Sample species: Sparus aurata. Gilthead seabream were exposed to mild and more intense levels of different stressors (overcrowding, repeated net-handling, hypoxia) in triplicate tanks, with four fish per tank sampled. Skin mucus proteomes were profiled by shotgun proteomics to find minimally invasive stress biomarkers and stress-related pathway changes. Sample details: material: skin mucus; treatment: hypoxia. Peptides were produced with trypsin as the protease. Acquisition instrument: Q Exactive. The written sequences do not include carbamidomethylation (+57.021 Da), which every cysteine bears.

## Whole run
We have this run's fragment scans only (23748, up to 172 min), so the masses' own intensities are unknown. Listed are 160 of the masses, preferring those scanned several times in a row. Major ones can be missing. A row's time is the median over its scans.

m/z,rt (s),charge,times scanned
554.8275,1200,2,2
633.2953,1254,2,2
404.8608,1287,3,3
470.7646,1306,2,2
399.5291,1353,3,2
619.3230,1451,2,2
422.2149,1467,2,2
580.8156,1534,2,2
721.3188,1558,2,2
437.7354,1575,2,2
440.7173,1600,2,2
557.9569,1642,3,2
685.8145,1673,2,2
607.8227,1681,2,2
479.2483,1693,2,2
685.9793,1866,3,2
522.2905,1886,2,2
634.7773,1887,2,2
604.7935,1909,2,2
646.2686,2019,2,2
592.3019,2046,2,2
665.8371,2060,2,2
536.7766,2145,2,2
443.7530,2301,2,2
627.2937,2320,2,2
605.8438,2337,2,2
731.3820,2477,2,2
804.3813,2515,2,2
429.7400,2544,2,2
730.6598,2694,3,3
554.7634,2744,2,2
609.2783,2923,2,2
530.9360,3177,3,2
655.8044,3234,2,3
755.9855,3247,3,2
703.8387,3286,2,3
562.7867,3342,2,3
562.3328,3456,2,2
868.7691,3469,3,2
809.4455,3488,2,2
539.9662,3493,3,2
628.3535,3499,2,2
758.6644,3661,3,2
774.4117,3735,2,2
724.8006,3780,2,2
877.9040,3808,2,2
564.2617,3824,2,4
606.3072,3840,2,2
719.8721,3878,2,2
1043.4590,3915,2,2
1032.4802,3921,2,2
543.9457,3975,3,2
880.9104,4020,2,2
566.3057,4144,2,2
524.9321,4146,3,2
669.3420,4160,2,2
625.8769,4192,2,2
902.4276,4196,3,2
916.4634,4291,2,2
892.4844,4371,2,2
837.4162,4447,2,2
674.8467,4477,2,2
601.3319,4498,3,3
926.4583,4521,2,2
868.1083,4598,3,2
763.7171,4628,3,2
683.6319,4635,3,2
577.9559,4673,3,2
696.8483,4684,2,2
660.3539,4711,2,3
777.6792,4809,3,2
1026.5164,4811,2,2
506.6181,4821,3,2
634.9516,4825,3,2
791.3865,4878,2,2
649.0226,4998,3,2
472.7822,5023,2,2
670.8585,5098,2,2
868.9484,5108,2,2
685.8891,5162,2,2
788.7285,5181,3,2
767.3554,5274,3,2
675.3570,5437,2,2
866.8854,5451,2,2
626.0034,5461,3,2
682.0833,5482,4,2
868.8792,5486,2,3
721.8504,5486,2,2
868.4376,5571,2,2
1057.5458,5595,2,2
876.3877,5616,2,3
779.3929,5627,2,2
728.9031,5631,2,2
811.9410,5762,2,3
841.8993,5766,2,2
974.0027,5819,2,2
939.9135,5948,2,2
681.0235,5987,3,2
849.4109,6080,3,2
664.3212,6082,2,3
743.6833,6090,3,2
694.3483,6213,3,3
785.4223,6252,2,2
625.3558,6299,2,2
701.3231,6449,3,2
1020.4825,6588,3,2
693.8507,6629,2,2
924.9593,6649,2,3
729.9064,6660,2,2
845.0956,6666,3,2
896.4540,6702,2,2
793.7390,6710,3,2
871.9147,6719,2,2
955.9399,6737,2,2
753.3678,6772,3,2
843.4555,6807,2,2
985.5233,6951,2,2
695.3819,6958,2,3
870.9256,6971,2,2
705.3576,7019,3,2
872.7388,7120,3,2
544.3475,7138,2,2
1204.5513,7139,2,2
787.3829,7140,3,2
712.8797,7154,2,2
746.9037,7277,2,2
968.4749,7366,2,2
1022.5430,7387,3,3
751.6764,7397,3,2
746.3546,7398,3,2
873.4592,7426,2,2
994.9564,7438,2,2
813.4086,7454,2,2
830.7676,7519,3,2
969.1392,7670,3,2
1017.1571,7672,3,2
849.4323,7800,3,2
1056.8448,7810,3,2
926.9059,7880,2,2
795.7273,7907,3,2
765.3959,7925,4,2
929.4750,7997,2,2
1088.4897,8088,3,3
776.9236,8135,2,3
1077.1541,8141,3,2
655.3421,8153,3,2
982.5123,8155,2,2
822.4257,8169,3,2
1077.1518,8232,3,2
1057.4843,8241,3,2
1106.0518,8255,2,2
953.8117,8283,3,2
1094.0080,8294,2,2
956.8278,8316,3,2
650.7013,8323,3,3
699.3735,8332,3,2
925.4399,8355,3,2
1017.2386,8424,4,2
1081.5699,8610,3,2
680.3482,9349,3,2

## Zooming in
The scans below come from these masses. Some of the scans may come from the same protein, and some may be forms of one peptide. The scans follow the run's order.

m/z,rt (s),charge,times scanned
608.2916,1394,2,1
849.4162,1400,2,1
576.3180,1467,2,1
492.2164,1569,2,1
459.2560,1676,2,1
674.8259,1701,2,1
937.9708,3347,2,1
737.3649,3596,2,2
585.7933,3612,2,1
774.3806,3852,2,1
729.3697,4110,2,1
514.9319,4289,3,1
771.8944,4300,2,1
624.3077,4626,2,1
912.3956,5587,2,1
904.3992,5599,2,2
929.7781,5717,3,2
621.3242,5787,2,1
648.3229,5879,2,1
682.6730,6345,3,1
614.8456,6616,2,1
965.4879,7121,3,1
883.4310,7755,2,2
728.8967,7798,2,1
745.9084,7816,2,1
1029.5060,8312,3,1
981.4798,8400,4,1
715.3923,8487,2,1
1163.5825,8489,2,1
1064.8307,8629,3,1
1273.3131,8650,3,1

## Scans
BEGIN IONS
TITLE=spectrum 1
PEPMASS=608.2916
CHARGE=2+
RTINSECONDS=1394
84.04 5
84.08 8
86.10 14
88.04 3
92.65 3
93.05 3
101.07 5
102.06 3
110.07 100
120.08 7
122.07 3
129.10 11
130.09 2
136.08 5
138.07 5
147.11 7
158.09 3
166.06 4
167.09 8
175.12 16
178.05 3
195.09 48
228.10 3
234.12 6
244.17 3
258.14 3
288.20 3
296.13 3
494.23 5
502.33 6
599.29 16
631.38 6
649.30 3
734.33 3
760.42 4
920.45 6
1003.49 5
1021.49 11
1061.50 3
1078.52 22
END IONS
Peptide call: HGTCEETLIR (very high)
Protein: Annexin (LOC115592787, A0A671XRZ8)
Annotated peaks: 110.07 = immonium H | 195.09 = b(2) | 1078.52 = y(9) | 175.12 = y(1) | 599.29 = precursor-H2O²⁺ | 86.10 = immonium L/I | 1021.49 = y(8) | 167.09 = a(2) | 631.38 = y(5) | 920.45 = y(7) | 502.33 = y(4) | 1003.49 = y(8)-H2O | 84.04 = immonium E-H2O | 760.42 = y(6) | 296.13 = b(3) | 102.06 = immonium E | 158.09 = y(1)-NH3 | 288.20 = y(2)

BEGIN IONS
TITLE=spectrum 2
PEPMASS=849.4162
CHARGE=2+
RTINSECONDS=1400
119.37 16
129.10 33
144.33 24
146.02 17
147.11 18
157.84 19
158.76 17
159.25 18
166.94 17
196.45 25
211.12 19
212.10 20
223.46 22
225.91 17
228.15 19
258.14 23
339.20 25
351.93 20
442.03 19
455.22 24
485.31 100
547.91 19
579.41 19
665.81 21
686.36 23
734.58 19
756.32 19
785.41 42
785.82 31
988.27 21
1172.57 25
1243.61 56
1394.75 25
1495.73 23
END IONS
Peptide call: unknown

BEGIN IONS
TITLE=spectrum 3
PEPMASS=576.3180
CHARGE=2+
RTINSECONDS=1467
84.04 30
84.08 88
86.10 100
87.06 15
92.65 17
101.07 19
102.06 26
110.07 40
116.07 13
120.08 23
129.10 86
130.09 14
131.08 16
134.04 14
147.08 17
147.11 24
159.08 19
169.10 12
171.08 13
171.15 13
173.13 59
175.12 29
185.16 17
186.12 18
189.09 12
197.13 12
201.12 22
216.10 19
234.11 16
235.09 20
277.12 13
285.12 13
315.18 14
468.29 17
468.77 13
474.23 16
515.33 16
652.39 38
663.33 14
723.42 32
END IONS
Peptide call: SAGNVAHLVQR (very high)
Protein: Osteoclast-stimulating factor 1 (CD2AP, A0A671TZT2)
Annotated peaks: 86.10 = immonium L/I | 110.07 = immonium H | 652.39 = y(5) | 723.42 = y(6) | 84.04 = immonium Q-NH3 | 175.12 = y(1) | 101.07 = immonium Q | 159.08 = b(2) | 216.10 = b(3) | 515.33 = y(4) | 131.08 = a(2) | 87.06 = immonium N | 468.77 = y(8)²⁺

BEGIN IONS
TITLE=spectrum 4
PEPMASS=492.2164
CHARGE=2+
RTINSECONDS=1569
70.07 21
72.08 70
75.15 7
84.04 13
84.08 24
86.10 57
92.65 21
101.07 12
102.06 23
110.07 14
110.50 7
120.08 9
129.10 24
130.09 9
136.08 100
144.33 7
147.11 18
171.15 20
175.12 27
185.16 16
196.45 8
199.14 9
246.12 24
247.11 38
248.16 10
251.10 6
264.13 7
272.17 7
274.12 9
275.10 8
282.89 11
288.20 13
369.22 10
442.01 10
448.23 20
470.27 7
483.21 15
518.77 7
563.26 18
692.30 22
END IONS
Peptide call: QYEDCLR (very high)
Protein: Plectin b (LOC115567390, A0A671WSJ2)
Annotated peaks: 136.08 = immonium Y | 86.10 = immonium L/I | 175.12 = y(1) | 102.06 = immonium E | 692.30 = y(5) | 448.23 = y(3) | 563.26 = y(4) | 483.21 = precursor-H2O²⁺ | 84.04 = immonium E-H2O | 288.20 = y(2) | 101.07 = a(1) | 274.12 = b(2)-H2O | 275.10 = b(2)-NH3 | 264.13 = a(2)

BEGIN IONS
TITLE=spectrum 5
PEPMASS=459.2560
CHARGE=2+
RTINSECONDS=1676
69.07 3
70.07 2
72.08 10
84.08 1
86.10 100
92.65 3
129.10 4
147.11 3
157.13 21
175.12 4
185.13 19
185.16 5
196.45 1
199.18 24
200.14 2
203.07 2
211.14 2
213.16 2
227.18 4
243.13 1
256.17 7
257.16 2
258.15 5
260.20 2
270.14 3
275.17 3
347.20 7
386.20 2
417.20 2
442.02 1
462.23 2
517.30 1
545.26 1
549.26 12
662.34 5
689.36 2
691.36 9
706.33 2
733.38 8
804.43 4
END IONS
Peptide call: LAAISDATR (very high)
Protein: Plectin b (LOC115567390, A0A671WSJ2)
Annotated peaks: 86.10 = immonium L/I | 157.13 = a(2) | 185.13 = b(2) | 549.26 = y(5) | 733.38 = y(7) | 347.20 = y(3) | 256.17 = b(3) | 662.34 = y(6) | 175.12 = y(1) | 462.23 = y(4) | 203.07 = int SD

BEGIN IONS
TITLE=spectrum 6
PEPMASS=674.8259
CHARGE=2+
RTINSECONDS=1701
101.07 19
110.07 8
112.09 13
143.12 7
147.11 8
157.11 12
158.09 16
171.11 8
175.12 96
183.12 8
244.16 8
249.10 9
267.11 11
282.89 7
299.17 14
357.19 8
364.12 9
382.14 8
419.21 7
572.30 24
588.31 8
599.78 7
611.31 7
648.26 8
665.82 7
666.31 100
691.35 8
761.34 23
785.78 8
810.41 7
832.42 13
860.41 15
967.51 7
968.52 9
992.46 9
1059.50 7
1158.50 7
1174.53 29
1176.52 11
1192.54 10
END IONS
Peptide call: RAECMLVQADR (very high)
Protein: Plastin-3 (LOC115568982, A0A671WPF7)
Annotated peaks: 666.31 = precursor-NH3²⁺ | 175.12 = y(1) | 1174.53 = b(10) | 761.34 = b(6) | 101.07 = immonium Q | 158.09 = y(1)-NH3 | 860.41 = b(7) | 299.17 = int VQA | 112.09 = immonium R-NH3 | 157.11 = y(1)-H2O | 1192.54 = y(10) | 992.46 = y(8) | 648.26 = b(5) | 357.19 = b(3) | 588.31 = y(5) | 1059.50 = b(9) | 665.82 = precursor-H2O²⁺

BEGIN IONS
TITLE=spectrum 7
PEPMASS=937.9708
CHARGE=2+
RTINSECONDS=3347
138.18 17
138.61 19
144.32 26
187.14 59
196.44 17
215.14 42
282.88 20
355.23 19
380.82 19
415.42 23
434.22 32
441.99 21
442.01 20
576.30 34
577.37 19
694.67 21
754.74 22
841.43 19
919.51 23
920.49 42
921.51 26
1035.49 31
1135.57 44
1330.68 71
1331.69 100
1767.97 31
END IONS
Peptide call: TLSDQPVVDTATATEQAK (low)
Protein: Negative elongation factor E (NELFE, A0A671WRH0), if the peptide is right
Annotated peaks: 1331.69 = y(13) M+1 | 1330.68 = y(13) | 187.14 = a(2) | 215.14 = b(2) | 576.30 = y(5) | 1035.49 = y(10)

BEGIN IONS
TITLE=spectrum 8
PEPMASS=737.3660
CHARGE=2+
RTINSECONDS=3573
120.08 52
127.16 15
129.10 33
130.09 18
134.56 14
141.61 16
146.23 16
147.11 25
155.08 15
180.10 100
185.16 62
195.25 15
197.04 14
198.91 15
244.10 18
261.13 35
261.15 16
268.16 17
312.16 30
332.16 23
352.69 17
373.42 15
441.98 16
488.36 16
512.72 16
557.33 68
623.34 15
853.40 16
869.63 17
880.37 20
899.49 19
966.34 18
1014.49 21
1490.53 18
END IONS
Peptide call: IM(+15.99)AQDGDGLPVDVK (high)
Protein: Filamin B (FLNB, A0A671XU40)
Annotated peaks: 557.33 = y(5) | 261.13 = b(2) | 129.10 = y(1)-H2O | 312.16 = int PVD | 147.11 = y(1) | 332.16 = b(3) | 1014.49 = y(10) | 899.49 = y(9) | 130.09 = y(1)-NH3 | 268.16 = b(3)-CH4SO | 853.40 = b(9)-CH4SO

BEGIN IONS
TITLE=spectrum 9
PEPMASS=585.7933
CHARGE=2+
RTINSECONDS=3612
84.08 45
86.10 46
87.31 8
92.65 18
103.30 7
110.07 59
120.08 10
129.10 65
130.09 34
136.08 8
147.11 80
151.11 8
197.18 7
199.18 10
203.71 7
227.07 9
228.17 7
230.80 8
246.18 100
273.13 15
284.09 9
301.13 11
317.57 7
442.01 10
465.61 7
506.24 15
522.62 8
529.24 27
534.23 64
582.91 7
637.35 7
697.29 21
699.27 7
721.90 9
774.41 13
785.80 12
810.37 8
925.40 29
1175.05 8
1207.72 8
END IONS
Peptide call: EN(-17.03)GIHYIDVK (moderate)
Protein: Filamin B (FLNB, A0A671XU40), if the peptide is right
Annotated peaks: 246.18 = y(2) | 147.11 = y(1) | 129.10 = y(1)-H2O | 534.23 = b(5) | 110.07 = immonium H | 86.10 = immonium L/I | 84.08 = immonium K-NH3 | 130.09 = y(1)-NH3 | 925.40 = b(8) | 529.24 = int HYID | 697.29 = b(6) | 273.13 = int HY-CO | 506.24 = a(5) | 774.41 = y(6) | 301.13 = int HY | 284.09 = b(3) | 227.07 = b(2) | 136.08 = immonium Y | 810.37 = b(7) | 637.35 = y(5) | 228.17 = y(2)-H2O

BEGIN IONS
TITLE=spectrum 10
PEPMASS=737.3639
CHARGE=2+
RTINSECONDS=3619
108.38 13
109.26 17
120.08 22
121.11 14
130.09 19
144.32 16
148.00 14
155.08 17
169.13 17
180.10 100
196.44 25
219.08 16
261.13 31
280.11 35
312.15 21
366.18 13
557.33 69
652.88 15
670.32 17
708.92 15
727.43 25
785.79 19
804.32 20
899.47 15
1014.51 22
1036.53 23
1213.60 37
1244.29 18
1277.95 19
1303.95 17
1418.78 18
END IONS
Same precursor as scan 8. Shared peaks include that scan's b(2), y(5), y(9) and y(10).
Peptide call: IM(+15.99)AQDGDGLPVDVK (high)
Protein: Filamin B (FLNB, A0A671XU40)
Annotated peaks: 557.33 = y(5) | 1213.60 = y(12) | 261.13 = b(2) | 727.43 = y(7) | 1014.51 = y(10) | 312.15 = int PVD | 804.32 = b(8) | 130.09 = y(1)-NH3 | 899.47 = y(9)

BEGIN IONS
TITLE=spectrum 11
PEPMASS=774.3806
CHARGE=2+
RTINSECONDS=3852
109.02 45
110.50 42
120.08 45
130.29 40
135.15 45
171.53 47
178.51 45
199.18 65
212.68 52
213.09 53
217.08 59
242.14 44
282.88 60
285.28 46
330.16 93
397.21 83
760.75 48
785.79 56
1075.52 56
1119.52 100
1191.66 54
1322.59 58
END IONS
Peptide call: TDLVNEEELTQTR (high)
Protein: COBW domain containing (ZNG1F, A0A671TWX9)
Annotated peaks: 1119.52 = y(9) | 330.16 = b(3) | 217.08 = b(2)

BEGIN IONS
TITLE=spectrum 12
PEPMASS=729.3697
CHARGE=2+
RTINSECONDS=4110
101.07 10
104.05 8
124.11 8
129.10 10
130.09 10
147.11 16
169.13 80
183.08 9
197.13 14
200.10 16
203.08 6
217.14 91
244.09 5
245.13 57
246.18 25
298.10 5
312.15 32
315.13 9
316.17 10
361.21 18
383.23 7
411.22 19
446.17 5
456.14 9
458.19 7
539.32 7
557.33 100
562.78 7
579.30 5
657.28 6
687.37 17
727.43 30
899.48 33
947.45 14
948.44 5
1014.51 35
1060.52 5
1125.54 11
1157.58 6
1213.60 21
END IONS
Against scan 10, the neutral mass is about 15.99 Da lighter. Shared peaks include scan 10's y(5), y(7), y(9), y(10) and y(12). Moved by the same mass: scan 10's b(2) to 245.13.
Peptide call: IMAQDGDGLPVDVK (very high)
Protein: Filamin B (FLNB, A0A671XU40)
Annotated peaks: 557.33 = y(5) | 217.14 = a(2) | 169.13 = int PV-CO | 245.13 = b(2) | 1014.51 = y(10) | 899.48 = y(9) | 312.15 = int PVD | 727.43 = y(7) | 246.18 = y(2) | 1213.60 = y(12) | 411.22 = int PVDV | 361.21 = y(3) | 200.10 = int AQ | 147.11 = y(1) | 197.13 = int PV | 1125.54 = y(11)-NH3 | 316.17 = b(3) | 101.07 = immonium Q | 130.09 = y(1)-NH3 | 129.10 = y(1)-H2O | 315.13 = int AQD | 104.05 = immonium M | 539.32 = y(5)-H2O | 562.78 = y(11)-H2O²⁺ | 203.08 = int MA | 446.17 = int MAQD | 244.09 = int QD
Probable second peptide in the scan: ITSPLMEPNSIEK, 2+, precursor 729.88. Ions: 687.37 = y(6) | 947.45 = y(8) | 1060.52 = y(9) | 1157.58 = y(10)

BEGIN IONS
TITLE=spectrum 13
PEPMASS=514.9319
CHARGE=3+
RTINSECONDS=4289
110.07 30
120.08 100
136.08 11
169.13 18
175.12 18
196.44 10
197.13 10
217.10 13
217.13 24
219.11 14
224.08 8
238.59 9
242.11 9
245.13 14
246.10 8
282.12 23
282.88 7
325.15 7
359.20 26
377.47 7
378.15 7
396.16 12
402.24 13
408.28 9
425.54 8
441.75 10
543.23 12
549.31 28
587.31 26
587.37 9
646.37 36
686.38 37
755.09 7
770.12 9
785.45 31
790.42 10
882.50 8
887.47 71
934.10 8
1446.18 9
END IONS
Peptide call: FNGSHIPGSPFQVR (very high)
Protein: Filamin B (FLNB, A0A671XU40)
Annotated peaks: 120.08 = immonium F | 887.47 = y(8) | 646.37 = y(5) | 110.07 = immonium H | 549.31 = y(4) | 282.12 = int GSH | 175.12 = y(1) | 402.24 = y(3) | 543.23 = b(5) | 396.16 = int NGSH | 790.42 = y(7) | 242.11 = int PGS
Probable second peptide in the scan: FPVVLDSPR, 2+, precursor 515.29. Ions: 245.13 = b(2) | 359.20 = y(3) | 587.31 = y(5) | 686.38 = y(6) | 785.45 = y(7) | 882.50 = y(8)

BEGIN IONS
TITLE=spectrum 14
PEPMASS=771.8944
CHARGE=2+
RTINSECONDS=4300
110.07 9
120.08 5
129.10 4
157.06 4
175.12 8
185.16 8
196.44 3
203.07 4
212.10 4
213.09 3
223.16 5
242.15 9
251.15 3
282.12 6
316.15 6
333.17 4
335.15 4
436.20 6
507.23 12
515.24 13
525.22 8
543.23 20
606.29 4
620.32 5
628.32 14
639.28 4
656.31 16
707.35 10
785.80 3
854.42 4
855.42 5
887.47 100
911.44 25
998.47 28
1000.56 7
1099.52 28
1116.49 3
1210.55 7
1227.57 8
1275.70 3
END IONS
Same neutral mass as scan 13, in a different charge state and at about the same time. Recurring here: that scan's b(5), y(1) and y(8).
Peptide call: FNGSHIPGSPFQVR (low)
Protein: Filamin B (FLNB, A0A671XU40), if the peptide is right
Annotated peaks: 887.47 = y(8) | 543.23 = b(5) | 656.31 = b(6) | 628.32 = a(6) | 515.24 = a(5) | 110.07 = immonium H | 175.12 = y(1) | 525.22 = b(5)-H2O | 1000.56 = y(9) | 282.12 = int GSH | 223.16 = int HI-CO | 120.08 = immonium F | 639.28 = b(6)-NH3 | 251.15 = int HI

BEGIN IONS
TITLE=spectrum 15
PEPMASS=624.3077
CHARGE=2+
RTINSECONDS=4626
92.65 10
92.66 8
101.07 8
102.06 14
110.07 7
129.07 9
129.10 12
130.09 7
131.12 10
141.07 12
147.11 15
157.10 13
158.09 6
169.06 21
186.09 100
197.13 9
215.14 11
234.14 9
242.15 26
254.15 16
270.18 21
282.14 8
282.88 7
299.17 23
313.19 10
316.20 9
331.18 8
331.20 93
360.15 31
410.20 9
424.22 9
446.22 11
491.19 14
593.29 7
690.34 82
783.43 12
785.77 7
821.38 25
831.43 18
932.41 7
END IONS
Peptide call: ANIQMPFDPSK (very high)
Protein: Filamin B (FLNB, A0A671XU40)
Annotated peaks: 186.09 = b(2) | 331.20 = y(3) | 690.34 = y(6) | 360.15 = int PFD | 242.15 = int IQ | 821.38 = y(7) | 299.17 = b(3) | 169.06 = b(2)-NH3 | 147.11 = y(1) | 491.19 = int MPFD | 129.10 = y(1)-H2O | 446.22 = y(4) | 313.19 = y(3)-H2O | 410.20 = b(4)-NH3 | 234.14 = y(2) | 101.07 = immonium Q | 282.14 = b(3)-NH3 | 130.09 = y(1)-NH3 | 593.29 = y(5) | 932.41 = y(8)-NH3 | 158.09 = a(2)

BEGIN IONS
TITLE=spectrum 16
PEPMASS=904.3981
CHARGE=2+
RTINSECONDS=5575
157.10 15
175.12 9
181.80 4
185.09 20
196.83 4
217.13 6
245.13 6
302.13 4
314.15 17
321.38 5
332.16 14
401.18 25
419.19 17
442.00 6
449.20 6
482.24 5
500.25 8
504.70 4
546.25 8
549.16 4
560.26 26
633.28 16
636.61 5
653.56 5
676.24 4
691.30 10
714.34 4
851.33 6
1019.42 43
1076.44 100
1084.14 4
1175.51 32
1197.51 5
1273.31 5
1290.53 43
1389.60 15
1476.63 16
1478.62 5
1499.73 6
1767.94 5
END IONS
Peptide call: SPFSVDVGPACMPGACR (very high)
Protein: Filamin B (FLNB, A0A671XU40)
Annotated peaks: 1076.44 = y(10) | 1290.53 = y(12) | 1019.42 = y(9) | 1175.51 = y(11) | 560.26 = y(5) | 401.18 = b(4)-H2O | 185.09 = b(2) | 419.19 = b(4) | 314.15 = b(3)-H2O | 633.28 = b(6) | 1476.63 = y(14) | 157.10 = a(2) | 1389.60 = y(13) | 332.16 = b(3) | 691.30 = y(6) | 175.12 = y(1) | 546.25 = int PFSVD | 500.25 = b(5)-H2O | 245.13 = int PF | 449.20 = int FSVD | 217.13 = int PF-CO | 851.33 = y(7) | 714.34 = b(7)-H2O | 302.13 = int SVD

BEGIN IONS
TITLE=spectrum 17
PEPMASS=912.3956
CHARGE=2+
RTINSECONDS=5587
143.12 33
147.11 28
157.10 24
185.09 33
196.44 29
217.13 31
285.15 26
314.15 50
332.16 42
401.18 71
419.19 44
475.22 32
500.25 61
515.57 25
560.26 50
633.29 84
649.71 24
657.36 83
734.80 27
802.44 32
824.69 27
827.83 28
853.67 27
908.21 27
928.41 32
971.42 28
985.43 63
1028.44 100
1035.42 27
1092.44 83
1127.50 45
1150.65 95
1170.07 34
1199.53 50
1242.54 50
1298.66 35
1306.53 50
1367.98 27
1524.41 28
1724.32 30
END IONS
Compared with scan 16, this peptide measures about 15.99 Da heavier. Recurring here: scan 16's b(2), b(3), b(4), b(6) and y(5). Moved by the same mass: scan 16's y(9) to 1035.42, y(10) to 1092.44, y(12) to 1306.53.
Peptide call: SPFSVDVGPACM(+15.99)PGACR (very high)
Protein: Filamin B (FLNB, A0A671XU40)
Annotated peaks: 1028.44 = y(10)-CH4SO | 633.29 = b(6) | 1092.44 = y(10) | 401.18 = b(4)-H2O | 500.25 = b(5)-H2O | 1306.53 = y(12) | 314.15 = b(3)-H2O | 560.26 = y(5) | 1242.54 = y(12)-CH4SO | 1127.50 = y(11)-CH4SO | 419.19 = b(4) | 332.16 = b(3) | 185.09 = b(2) | 971.42 = y(9)-CH4SO | 1035.42 = y(9) | 157.10 = a(2)

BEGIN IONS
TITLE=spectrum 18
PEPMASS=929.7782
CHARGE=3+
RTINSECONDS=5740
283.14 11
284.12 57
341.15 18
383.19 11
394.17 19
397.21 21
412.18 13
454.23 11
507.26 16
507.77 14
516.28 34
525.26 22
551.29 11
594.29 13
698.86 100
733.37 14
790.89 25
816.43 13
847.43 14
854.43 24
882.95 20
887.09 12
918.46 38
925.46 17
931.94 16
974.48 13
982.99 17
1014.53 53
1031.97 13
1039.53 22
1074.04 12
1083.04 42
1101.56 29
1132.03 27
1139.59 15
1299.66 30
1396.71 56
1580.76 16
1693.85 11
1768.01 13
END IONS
Peptide call: AGPGELSLEAALDS(+79.97)PPTSPTGSRPGSGAK (very high)
Protein: a variant or close relative of Filamin B (FLNB, A0A671XU40)
Annotated peaks: 698.86 = y(15)²⁺ | 284.12 = int PGE | 1396.71 = y(15) | 1014.53 = y(11) | 1083.04 = y(23)-H3PO4²⁺ | 918.46 = y(20)-H3PO4²⁺ | 516.28 = y(6) | 1299.66 = y(14) | 1101.56 = y(12) | 1132.03 = y(23)²⁺ | 790.89 = y(17)-H3PO4²⁺ | 854.43 = b(9) | 1039.53 = y(22)-H3PO4²⁺ | 525.26 = b(6) | 397.21 = int PGEL | 882.95 = y(19)-H3PO4²⁺ | 394.17 = b(5)-H2O | 341.15 = int GPGE | 925.46 = b(10) | 982.99 = y(21)-H3PO4²⁺ | 931.94 = y(19)²⁺ | 507.26 = b(6)-H2O | 1580.76 = y(17)-H3PO4 | 1139.59 = y(24)-H3PO4²⁺ | 507.77 = y(11)²⁺ | 733.37 = y(16)-H3PO4²⁺ | 847.43 = y(18)-H3PO4²⁺ | 1031.97 = y(21)²⁺ | 816.43 = y(9) | 412.18 = b(5) | 594.29 = b(7)-H2O | 887.09 = y(27)³⁺ | 383.19 = int PPTS | 1693.85 = y(18)-H3PO4 | 551.29 = y(12)²⁺ | 283.14 = b(4)

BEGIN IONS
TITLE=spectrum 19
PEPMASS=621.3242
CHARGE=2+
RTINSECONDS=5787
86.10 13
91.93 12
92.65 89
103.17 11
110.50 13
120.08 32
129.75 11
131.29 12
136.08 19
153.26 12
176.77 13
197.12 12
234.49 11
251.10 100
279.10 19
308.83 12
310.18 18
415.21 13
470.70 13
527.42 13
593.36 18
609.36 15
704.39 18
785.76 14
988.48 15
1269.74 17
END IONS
Peptide call: DYELQLVAYK (high)
Protein: Plectin b (LOC115567390, A0A671WSJ2)
Annotated peaks: 251.10 = a(2) | 136.08 = immonium Y | 279.10 = b(2) | 593.36 = y(5) | 704.39 = y(6)-NH3 | 310.18 = y(2) | 86.10 = immonium L/I

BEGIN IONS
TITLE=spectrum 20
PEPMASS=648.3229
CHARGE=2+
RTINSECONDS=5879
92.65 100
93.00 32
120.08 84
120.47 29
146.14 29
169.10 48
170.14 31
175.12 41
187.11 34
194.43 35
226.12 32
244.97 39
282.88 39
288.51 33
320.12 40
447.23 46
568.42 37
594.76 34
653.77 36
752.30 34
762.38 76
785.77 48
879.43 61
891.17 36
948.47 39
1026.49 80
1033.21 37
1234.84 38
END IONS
Peptide call: APTFGDFLSQGR (high)
Protein: Coiled-coil domain containing 9 (CCDC9, A0A671WIB6)
Annotated peaks: 120.08 = immonium F | 1026.49 = y(9) | 879.43 = y(8) | 169.10 = b(2) | 447.23 = y(4) | 175.12 = y(1) | 320.12 = int FGD

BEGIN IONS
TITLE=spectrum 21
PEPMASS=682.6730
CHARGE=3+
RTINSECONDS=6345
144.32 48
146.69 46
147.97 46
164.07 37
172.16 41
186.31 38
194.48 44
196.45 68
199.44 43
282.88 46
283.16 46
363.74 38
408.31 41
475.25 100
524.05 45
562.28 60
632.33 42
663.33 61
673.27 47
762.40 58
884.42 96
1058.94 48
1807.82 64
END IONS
Peptide call: IPAIDMQDVTAEVTSPSGSK (high)
Protein: Filamin B (FLNB, A0A671XU40)
Annotated peaks: 475.25 = y(5) | 884.42 = b(8) | 663.33 = y(7) | 562.28 = y(6) | 762.40 = y(8)

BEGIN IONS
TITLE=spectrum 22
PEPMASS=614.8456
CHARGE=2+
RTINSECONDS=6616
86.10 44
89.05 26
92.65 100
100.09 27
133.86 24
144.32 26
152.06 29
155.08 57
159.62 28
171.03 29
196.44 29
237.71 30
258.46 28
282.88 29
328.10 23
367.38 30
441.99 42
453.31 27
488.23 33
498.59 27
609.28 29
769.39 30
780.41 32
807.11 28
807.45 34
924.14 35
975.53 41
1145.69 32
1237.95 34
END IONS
Peptide call: GPVPAFLPFQR (high)
Protein: Negative elongation factor E (NELFE, A0A671WRH0)
Annotated peaks: 155.08 = b(2) | 86.10 = immonium L/I | 975.53 = y(8) | 807.45 = y(6)

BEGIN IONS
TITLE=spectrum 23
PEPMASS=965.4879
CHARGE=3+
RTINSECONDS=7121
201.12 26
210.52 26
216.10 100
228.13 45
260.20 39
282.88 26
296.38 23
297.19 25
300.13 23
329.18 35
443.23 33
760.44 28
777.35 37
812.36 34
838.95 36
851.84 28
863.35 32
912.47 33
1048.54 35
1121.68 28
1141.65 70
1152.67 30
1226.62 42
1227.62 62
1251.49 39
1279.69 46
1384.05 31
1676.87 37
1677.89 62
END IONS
Peptide call: NTLNPSEVTFDPETAHPNLILSEDLK (low)
Protein: Tripartite motif containing 107 (trim107, A0A671XLB0), if the peptide is right
Annotated peaks: 216.10 = b(2) | 1141.65 = y(10) | 1677.89 = y(15) M+1 | 1226.62 = y(22)²⁺ | 260.20 = y(2) | 1676.87 = y(15) | 838.95 = y(15)²⁺ | 329.18 = b(3) | 443.23 = b(4)

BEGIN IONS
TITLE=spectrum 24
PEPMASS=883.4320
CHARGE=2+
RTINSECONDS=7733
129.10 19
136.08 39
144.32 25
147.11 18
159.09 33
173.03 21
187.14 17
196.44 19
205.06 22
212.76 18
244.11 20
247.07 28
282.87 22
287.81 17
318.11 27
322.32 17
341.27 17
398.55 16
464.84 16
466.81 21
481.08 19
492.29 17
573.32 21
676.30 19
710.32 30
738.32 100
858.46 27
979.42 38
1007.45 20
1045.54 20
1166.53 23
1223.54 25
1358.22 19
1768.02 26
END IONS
Peptide call: WGEDHIPGSPFQVTVP (moderate)
Protein: Filamin B (FLNB, A0A671XU40), if the peptide is right
Annotated peaks: 738.32 = b(6) | 979.42 = b(9) | 159.09 = immonium W | 710.32 = a(6) | 1223.54 = b(11) | 244.11 = b(2) | 676.30 = b(12)²⁺

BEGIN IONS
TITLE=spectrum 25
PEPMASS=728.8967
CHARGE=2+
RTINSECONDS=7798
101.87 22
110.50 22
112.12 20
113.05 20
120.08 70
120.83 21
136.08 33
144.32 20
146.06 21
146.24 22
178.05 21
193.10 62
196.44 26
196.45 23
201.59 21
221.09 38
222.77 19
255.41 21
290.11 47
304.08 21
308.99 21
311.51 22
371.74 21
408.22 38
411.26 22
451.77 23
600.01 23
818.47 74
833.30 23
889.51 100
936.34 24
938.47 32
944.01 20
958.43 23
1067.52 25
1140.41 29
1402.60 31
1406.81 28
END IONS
Peptide call: GYSFIAPSILFNK (high)
Protein: Ribosomal protein S6 kinase (RPS6KA4, A0A671U4D1)
Annotated peaks: 889.51 = y(8) | 818.47 = y(7) | 120.08 = immonium F | 193.10 = a(2) | 290.11 = b(3)-H2O | 221.09 = b(2) | 408.22 = y(3) | 136.08 = immonium Y | 411.26 = int PSIL

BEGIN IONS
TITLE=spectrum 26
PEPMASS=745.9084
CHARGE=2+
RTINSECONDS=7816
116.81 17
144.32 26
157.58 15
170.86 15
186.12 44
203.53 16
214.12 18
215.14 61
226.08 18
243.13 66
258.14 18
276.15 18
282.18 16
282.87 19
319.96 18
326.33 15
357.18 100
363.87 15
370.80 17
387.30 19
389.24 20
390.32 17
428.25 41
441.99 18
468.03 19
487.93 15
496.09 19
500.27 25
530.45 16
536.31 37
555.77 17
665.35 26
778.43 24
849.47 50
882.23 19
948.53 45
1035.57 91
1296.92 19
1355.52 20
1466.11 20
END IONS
Peptide call: LENVSVALEFLEK (very high)
Protein: Filamin B (FLNB, A0A671XU40)
Annotated peaks: 357.18 = b(3) | 1035.57 = y(9) | 243.13 = b(2) | 215.14 = a(2) | 849.47 = y(7) | 948.53 = y(8) | 186.12 = int NV-CO | 536.31 = y(4) | 665.35 = y(5) | 778.43 = y(6) | 389.24 = y(3) | 258.14 = y(2)-H2O | 214.12 = int NV | 276.15 = y(2)

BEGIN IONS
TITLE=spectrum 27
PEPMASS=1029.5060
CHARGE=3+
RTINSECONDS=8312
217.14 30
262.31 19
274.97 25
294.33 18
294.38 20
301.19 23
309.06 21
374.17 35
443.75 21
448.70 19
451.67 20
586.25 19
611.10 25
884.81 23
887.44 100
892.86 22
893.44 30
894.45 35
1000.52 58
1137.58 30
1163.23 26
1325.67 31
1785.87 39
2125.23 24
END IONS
Peptide call: MLEAQTATGGIIDPEFQFHLPADVAMQR (low)
Protein: Plectin b (LOC115567390, A0A671WSJ2), if the peptide is right
Annotated peaks: 887.44 = y(8) | 1000.52 = y(9) | 1785.87 = y(15) | 374.17 = b(3) | 217.14 = a(2) | 893.44 = y(15)²⁺ | 1137.58 = y(10)

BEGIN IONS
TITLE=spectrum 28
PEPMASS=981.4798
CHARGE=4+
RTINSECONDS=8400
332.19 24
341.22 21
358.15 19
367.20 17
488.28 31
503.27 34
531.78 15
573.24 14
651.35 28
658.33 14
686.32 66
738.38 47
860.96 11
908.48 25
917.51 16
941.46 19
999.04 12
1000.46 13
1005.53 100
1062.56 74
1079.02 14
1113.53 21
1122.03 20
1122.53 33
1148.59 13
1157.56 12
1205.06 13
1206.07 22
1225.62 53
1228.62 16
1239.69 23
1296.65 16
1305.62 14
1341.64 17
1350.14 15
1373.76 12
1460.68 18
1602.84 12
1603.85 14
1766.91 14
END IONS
Peptide call: YNGTHIPESPLQFYVNHASSPSVTAYGPGLSYGVANK (high)
Protein: Filamin B (FLNB, A0A671XU40)
Annotated peaks: 1005.53 = y(10) | 1062.56 = y(11) | 686.32 = b(6) | 1225.62 = y(12) | 738.38 = y(7) | 503.27 = y(10)²⁺ | 1122.53 = b(20)²⁺ M+1 | 488.28 = y(5) | 651.35 = y(6) | 908.48 = y(9) | 332.19 = y(3) | 1122.03 = b(20)²⁺ | 1296.65 = y(13) | 531.78 = y(11)²⁺ | 573.24 = b(5) | 1305.62 = b(24)-NH3²⁺ | 658.33 = a(6) | 1205.06 = b(22)-H2O²⁺

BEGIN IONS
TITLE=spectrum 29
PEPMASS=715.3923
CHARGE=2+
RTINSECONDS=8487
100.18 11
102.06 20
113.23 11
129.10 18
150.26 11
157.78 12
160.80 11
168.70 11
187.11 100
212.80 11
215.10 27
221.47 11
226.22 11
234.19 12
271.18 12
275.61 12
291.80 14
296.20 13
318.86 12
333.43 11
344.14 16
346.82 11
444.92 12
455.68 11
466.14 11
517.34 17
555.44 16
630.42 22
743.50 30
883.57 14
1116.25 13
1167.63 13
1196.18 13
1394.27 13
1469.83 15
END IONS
Peptide call: DVEEDVIISVLAK (high)
Protein: Annexin (LOC115592787, A0A671XRZ8)
Annotated peaks: 187.11 = a(2) | 743.50 = y(7) | 215.10 = b(2) | 630.42 = y(6) | 102.06 = immonium E | 129.10 = y(1)-H2O | 517.34 = y(5) | 344.14 = b(3)

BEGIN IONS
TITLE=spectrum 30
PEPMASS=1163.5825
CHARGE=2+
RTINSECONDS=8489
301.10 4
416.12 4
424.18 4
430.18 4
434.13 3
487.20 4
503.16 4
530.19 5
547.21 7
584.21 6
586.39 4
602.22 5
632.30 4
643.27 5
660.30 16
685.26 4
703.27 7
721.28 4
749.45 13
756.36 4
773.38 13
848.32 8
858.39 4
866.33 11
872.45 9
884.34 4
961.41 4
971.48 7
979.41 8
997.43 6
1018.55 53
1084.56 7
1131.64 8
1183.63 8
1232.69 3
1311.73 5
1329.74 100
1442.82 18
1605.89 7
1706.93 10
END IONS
Peptide call: DGTCSVTYLPTLPGDYNILVK (very high)
Protein: Filamin B (FLNB, A0A671XU40)
Annotated peaks: 1329.74 = y(12) | 1018.55 = y(9) | 1442.82 = y(13) | 660.30 = int PGDYNI | 749.45 = y(6) | 866.33 = b(8)-H2O | 1706.93 = y(15) | 1131.64 = y(10) | 979.41 = b(9)-H2O | 703.27 = b(7)-H2O | 547.21 = int PGDYN | 1605.89 = y(14) | 997.43 = b(9) | 602.22 = b(6)-H2O | 1311.73 = y(12)-H2O | 884.34 = b(8) | 503.16 = b(5)-H2O | 416.12 = b(4)-H2O | 721.28 = b(7) | 586.39 = y(5) | 434.13 = b(4) | 1232.69 = y(11)

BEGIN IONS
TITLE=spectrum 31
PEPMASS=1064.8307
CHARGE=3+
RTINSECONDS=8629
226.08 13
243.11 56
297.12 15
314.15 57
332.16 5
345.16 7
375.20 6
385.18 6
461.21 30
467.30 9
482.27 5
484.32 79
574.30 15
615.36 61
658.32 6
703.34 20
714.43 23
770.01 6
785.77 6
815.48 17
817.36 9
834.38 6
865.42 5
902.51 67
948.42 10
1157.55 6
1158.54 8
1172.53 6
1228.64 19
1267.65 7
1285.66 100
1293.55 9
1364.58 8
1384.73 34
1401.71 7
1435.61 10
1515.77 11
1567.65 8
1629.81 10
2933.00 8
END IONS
Peptide call: NQAFLEMNSEEAAQNMVGYYSTVMPVIR (very high)
Protein: Polypyrimidine tract-binding protein 1 (PTBP1, A0A671UKX6)
Annotated peaks: 1285.66 = y(11) | 484.32 = y(4) | 902.51 = y(8) | 615.36 = y(5) | 314.15 = b(3) | 243.11 = b(2) | 1384.73 = y(12) | 461.21 = b(4) | 714.43 = y(6) | 703.34 = b(6) | 1228.64 = y(10) | 815.48 = y(7) | 297.12 = b(3)-NH3 | 574.30 = b(5) | 226.08 = b(2)-NH3 | 1515.77 = y(13) | 1435.61 = b(13) | 1629.81 = y(14) | 948.42 = b(8) | 817.36 = b(7)-NH3 | 467.30 = y(4)-NH3 | 1293.55 = b(11) | 1364.58 = b(12) | 1267.65 = y(11)-H2O | 345.16 = int NMV | 834.38 = b(7) | 385.18 = int AAQN | 332.16 = int TVM

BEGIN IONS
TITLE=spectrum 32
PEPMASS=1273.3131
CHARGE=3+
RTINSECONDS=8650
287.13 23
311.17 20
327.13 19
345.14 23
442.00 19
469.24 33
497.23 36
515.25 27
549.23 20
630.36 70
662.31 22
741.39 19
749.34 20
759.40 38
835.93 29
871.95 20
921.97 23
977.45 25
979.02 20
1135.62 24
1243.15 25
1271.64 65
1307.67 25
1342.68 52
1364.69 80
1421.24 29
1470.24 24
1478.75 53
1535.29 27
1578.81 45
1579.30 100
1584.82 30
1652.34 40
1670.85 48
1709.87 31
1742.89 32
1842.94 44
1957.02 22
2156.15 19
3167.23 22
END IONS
Peptide call: LGSAADFSLDINETDLSLLTASIQAPSGRDEPCLLK (high)
Protein: Filamin B (FLNB, A0A671XU40)
Annotated peaks: 1579.30 = y(29)²⁺ M+1 | 1364.69 = y(25)²⁺ | 630.36 = y(5) | 1271.64 = y(11) | 1478.75 = y(27)²⁺ | 1342.68 = y(12) | 1670.85 = y(15) | 1578.81 = y(29)²⁺ | 1842.94 = y(17) | 1652.34 = y(30)²⁺ | 759.40 = y(6) | 497.23 = b(6)-H2O | 1709.87 = y(31)²⁺ | 1421.24 = y(26)²⁺ | 835.93 = y(15)²⁺ | 515.25 = b(6) | 1535.29 = y(28)²⁺ | 1243.15 = y(23)²⁺ | 977.45 = b(10) | 1307.67 = y(24)²⁺ | 1470.24 = y(27)-NH3²⁺ | 345.14 = int NET | 921.97 = y(17)²⁺ | 287.13 = int GSAA | 662.31 = b(7) | 311.17 = b(4)-H2O | 749.34 = b(8) | 741.39 = y(6)-H2O | 327.13 = int NET-H2O | 2156.15 = y(20)

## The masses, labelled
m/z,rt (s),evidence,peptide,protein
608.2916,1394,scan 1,HGTCEETLIR,Annexin (A0A671XRZ8)
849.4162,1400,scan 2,unknown,-
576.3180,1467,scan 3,SAGNVAHLVQR,CD2AP
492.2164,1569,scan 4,QYEDCLR,Plectin b (A0A671WSJ2)
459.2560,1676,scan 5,LAAISDATR,Plectin b (A0A671WSJ2)
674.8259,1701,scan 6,RAECMLVQADR,Plastin-3 (A0A671WPF7)
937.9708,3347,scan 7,TLSDQPVVDTATATEQAK (uncertain),"NELFE, if the peptide is right"
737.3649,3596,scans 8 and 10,IM(+15.99)AQDGDGLPVDVK,FLNB
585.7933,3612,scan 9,EN(-17.03)GIHYIDVK (uncertain),"FLNB, if the peptide is right"
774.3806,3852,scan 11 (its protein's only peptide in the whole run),TDLVNEEELTQTR,ZNG1F (rests on one peptide)
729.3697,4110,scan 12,IMAQDGDGLPVDVK,FLNB
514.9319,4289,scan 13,FNGSHIPGSPFQVR,FLNB
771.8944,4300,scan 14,FNGSHIPGSPFQVR (uncertain),"FLNB, if the peptide is right"
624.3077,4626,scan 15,ANIQMPFDPSK,FLNB
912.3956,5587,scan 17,SPFSVDVGPACM(+15.99)PGACR,FLNB
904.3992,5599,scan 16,SPFSVDVGPACMPGACR,FLNB
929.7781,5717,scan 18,AGPGELSLEAALDS(+79.97)PPTSPTGSRPGSGAK,a variant or close relative of FLNB
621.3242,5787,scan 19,DYELQLVAYK,Plectin b (A0A671WSJ2)
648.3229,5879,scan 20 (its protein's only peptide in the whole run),APTFGDFLSQGR,CCDC9 (rests on one peptide)
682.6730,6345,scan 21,IPAIDMQDVTAEVTSPSGSK,FLNB
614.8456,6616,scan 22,GPVPAFLPFQR,NELFE
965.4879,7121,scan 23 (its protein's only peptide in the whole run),NTLNPSEVTFDPETAHPNLILSEDLK (uncertain),"trim107, if the peptide is right (rests on one peptide)"
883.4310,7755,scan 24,WGEDHIPGSPFQVTVP (uncertain),"FLNB, if the peptide is right"
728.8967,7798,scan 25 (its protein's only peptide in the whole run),GYSFIAPSILFNK,RPS6KA4 (rests on one peptide)
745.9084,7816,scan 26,LENVSVALEFLEK,FLNB
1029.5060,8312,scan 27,MLEAQTATGGIIDPEFQFHLPADVAMQR (uncertain),"Plectin b (A0A671WSJ2), if the peptide is right"
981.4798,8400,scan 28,YNGTHIPESPLQFYVNHASSPSVTAYGPGLSYGVANK,FLNB
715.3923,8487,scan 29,DVEEDVIISVLAK,Annexin (A0A671XRZ8)
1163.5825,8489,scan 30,DGTCSVTYLPTLPGDYNILVK,FLNB
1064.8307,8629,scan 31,NQAFLEMNSEEAAQNMVGYYSTVMPVIR,PTBP1
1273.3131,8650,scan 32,LGSAADFSLDINETDLSLLTASIQAPSGRDEPCLLK,FLNB

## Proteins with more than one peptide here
- Scans 1 and 29: 2 peptides of Annexin (LOC115592787, A0A671XRZ8). These scans cover residues 59-71 and 289-298 of its 346 residues.
- Scans 4, 5 and 19: 3 peptides of Plectin b (LOC115567390, A0A671WSJ2). These scans cover residues 1161-1167, 1335-1344 and 1893-1901 of its 4581 residues. Scan 27 may belong here too.
- Scans 8, 10, 12, 13, 15, 16, 17, 18, 21, 26, 28, 30 and 32: 10 peptides of Filamin B (FLNB, A0A671XU40) or of its close relatives. Scans 9, 14 and 24 may belong here too.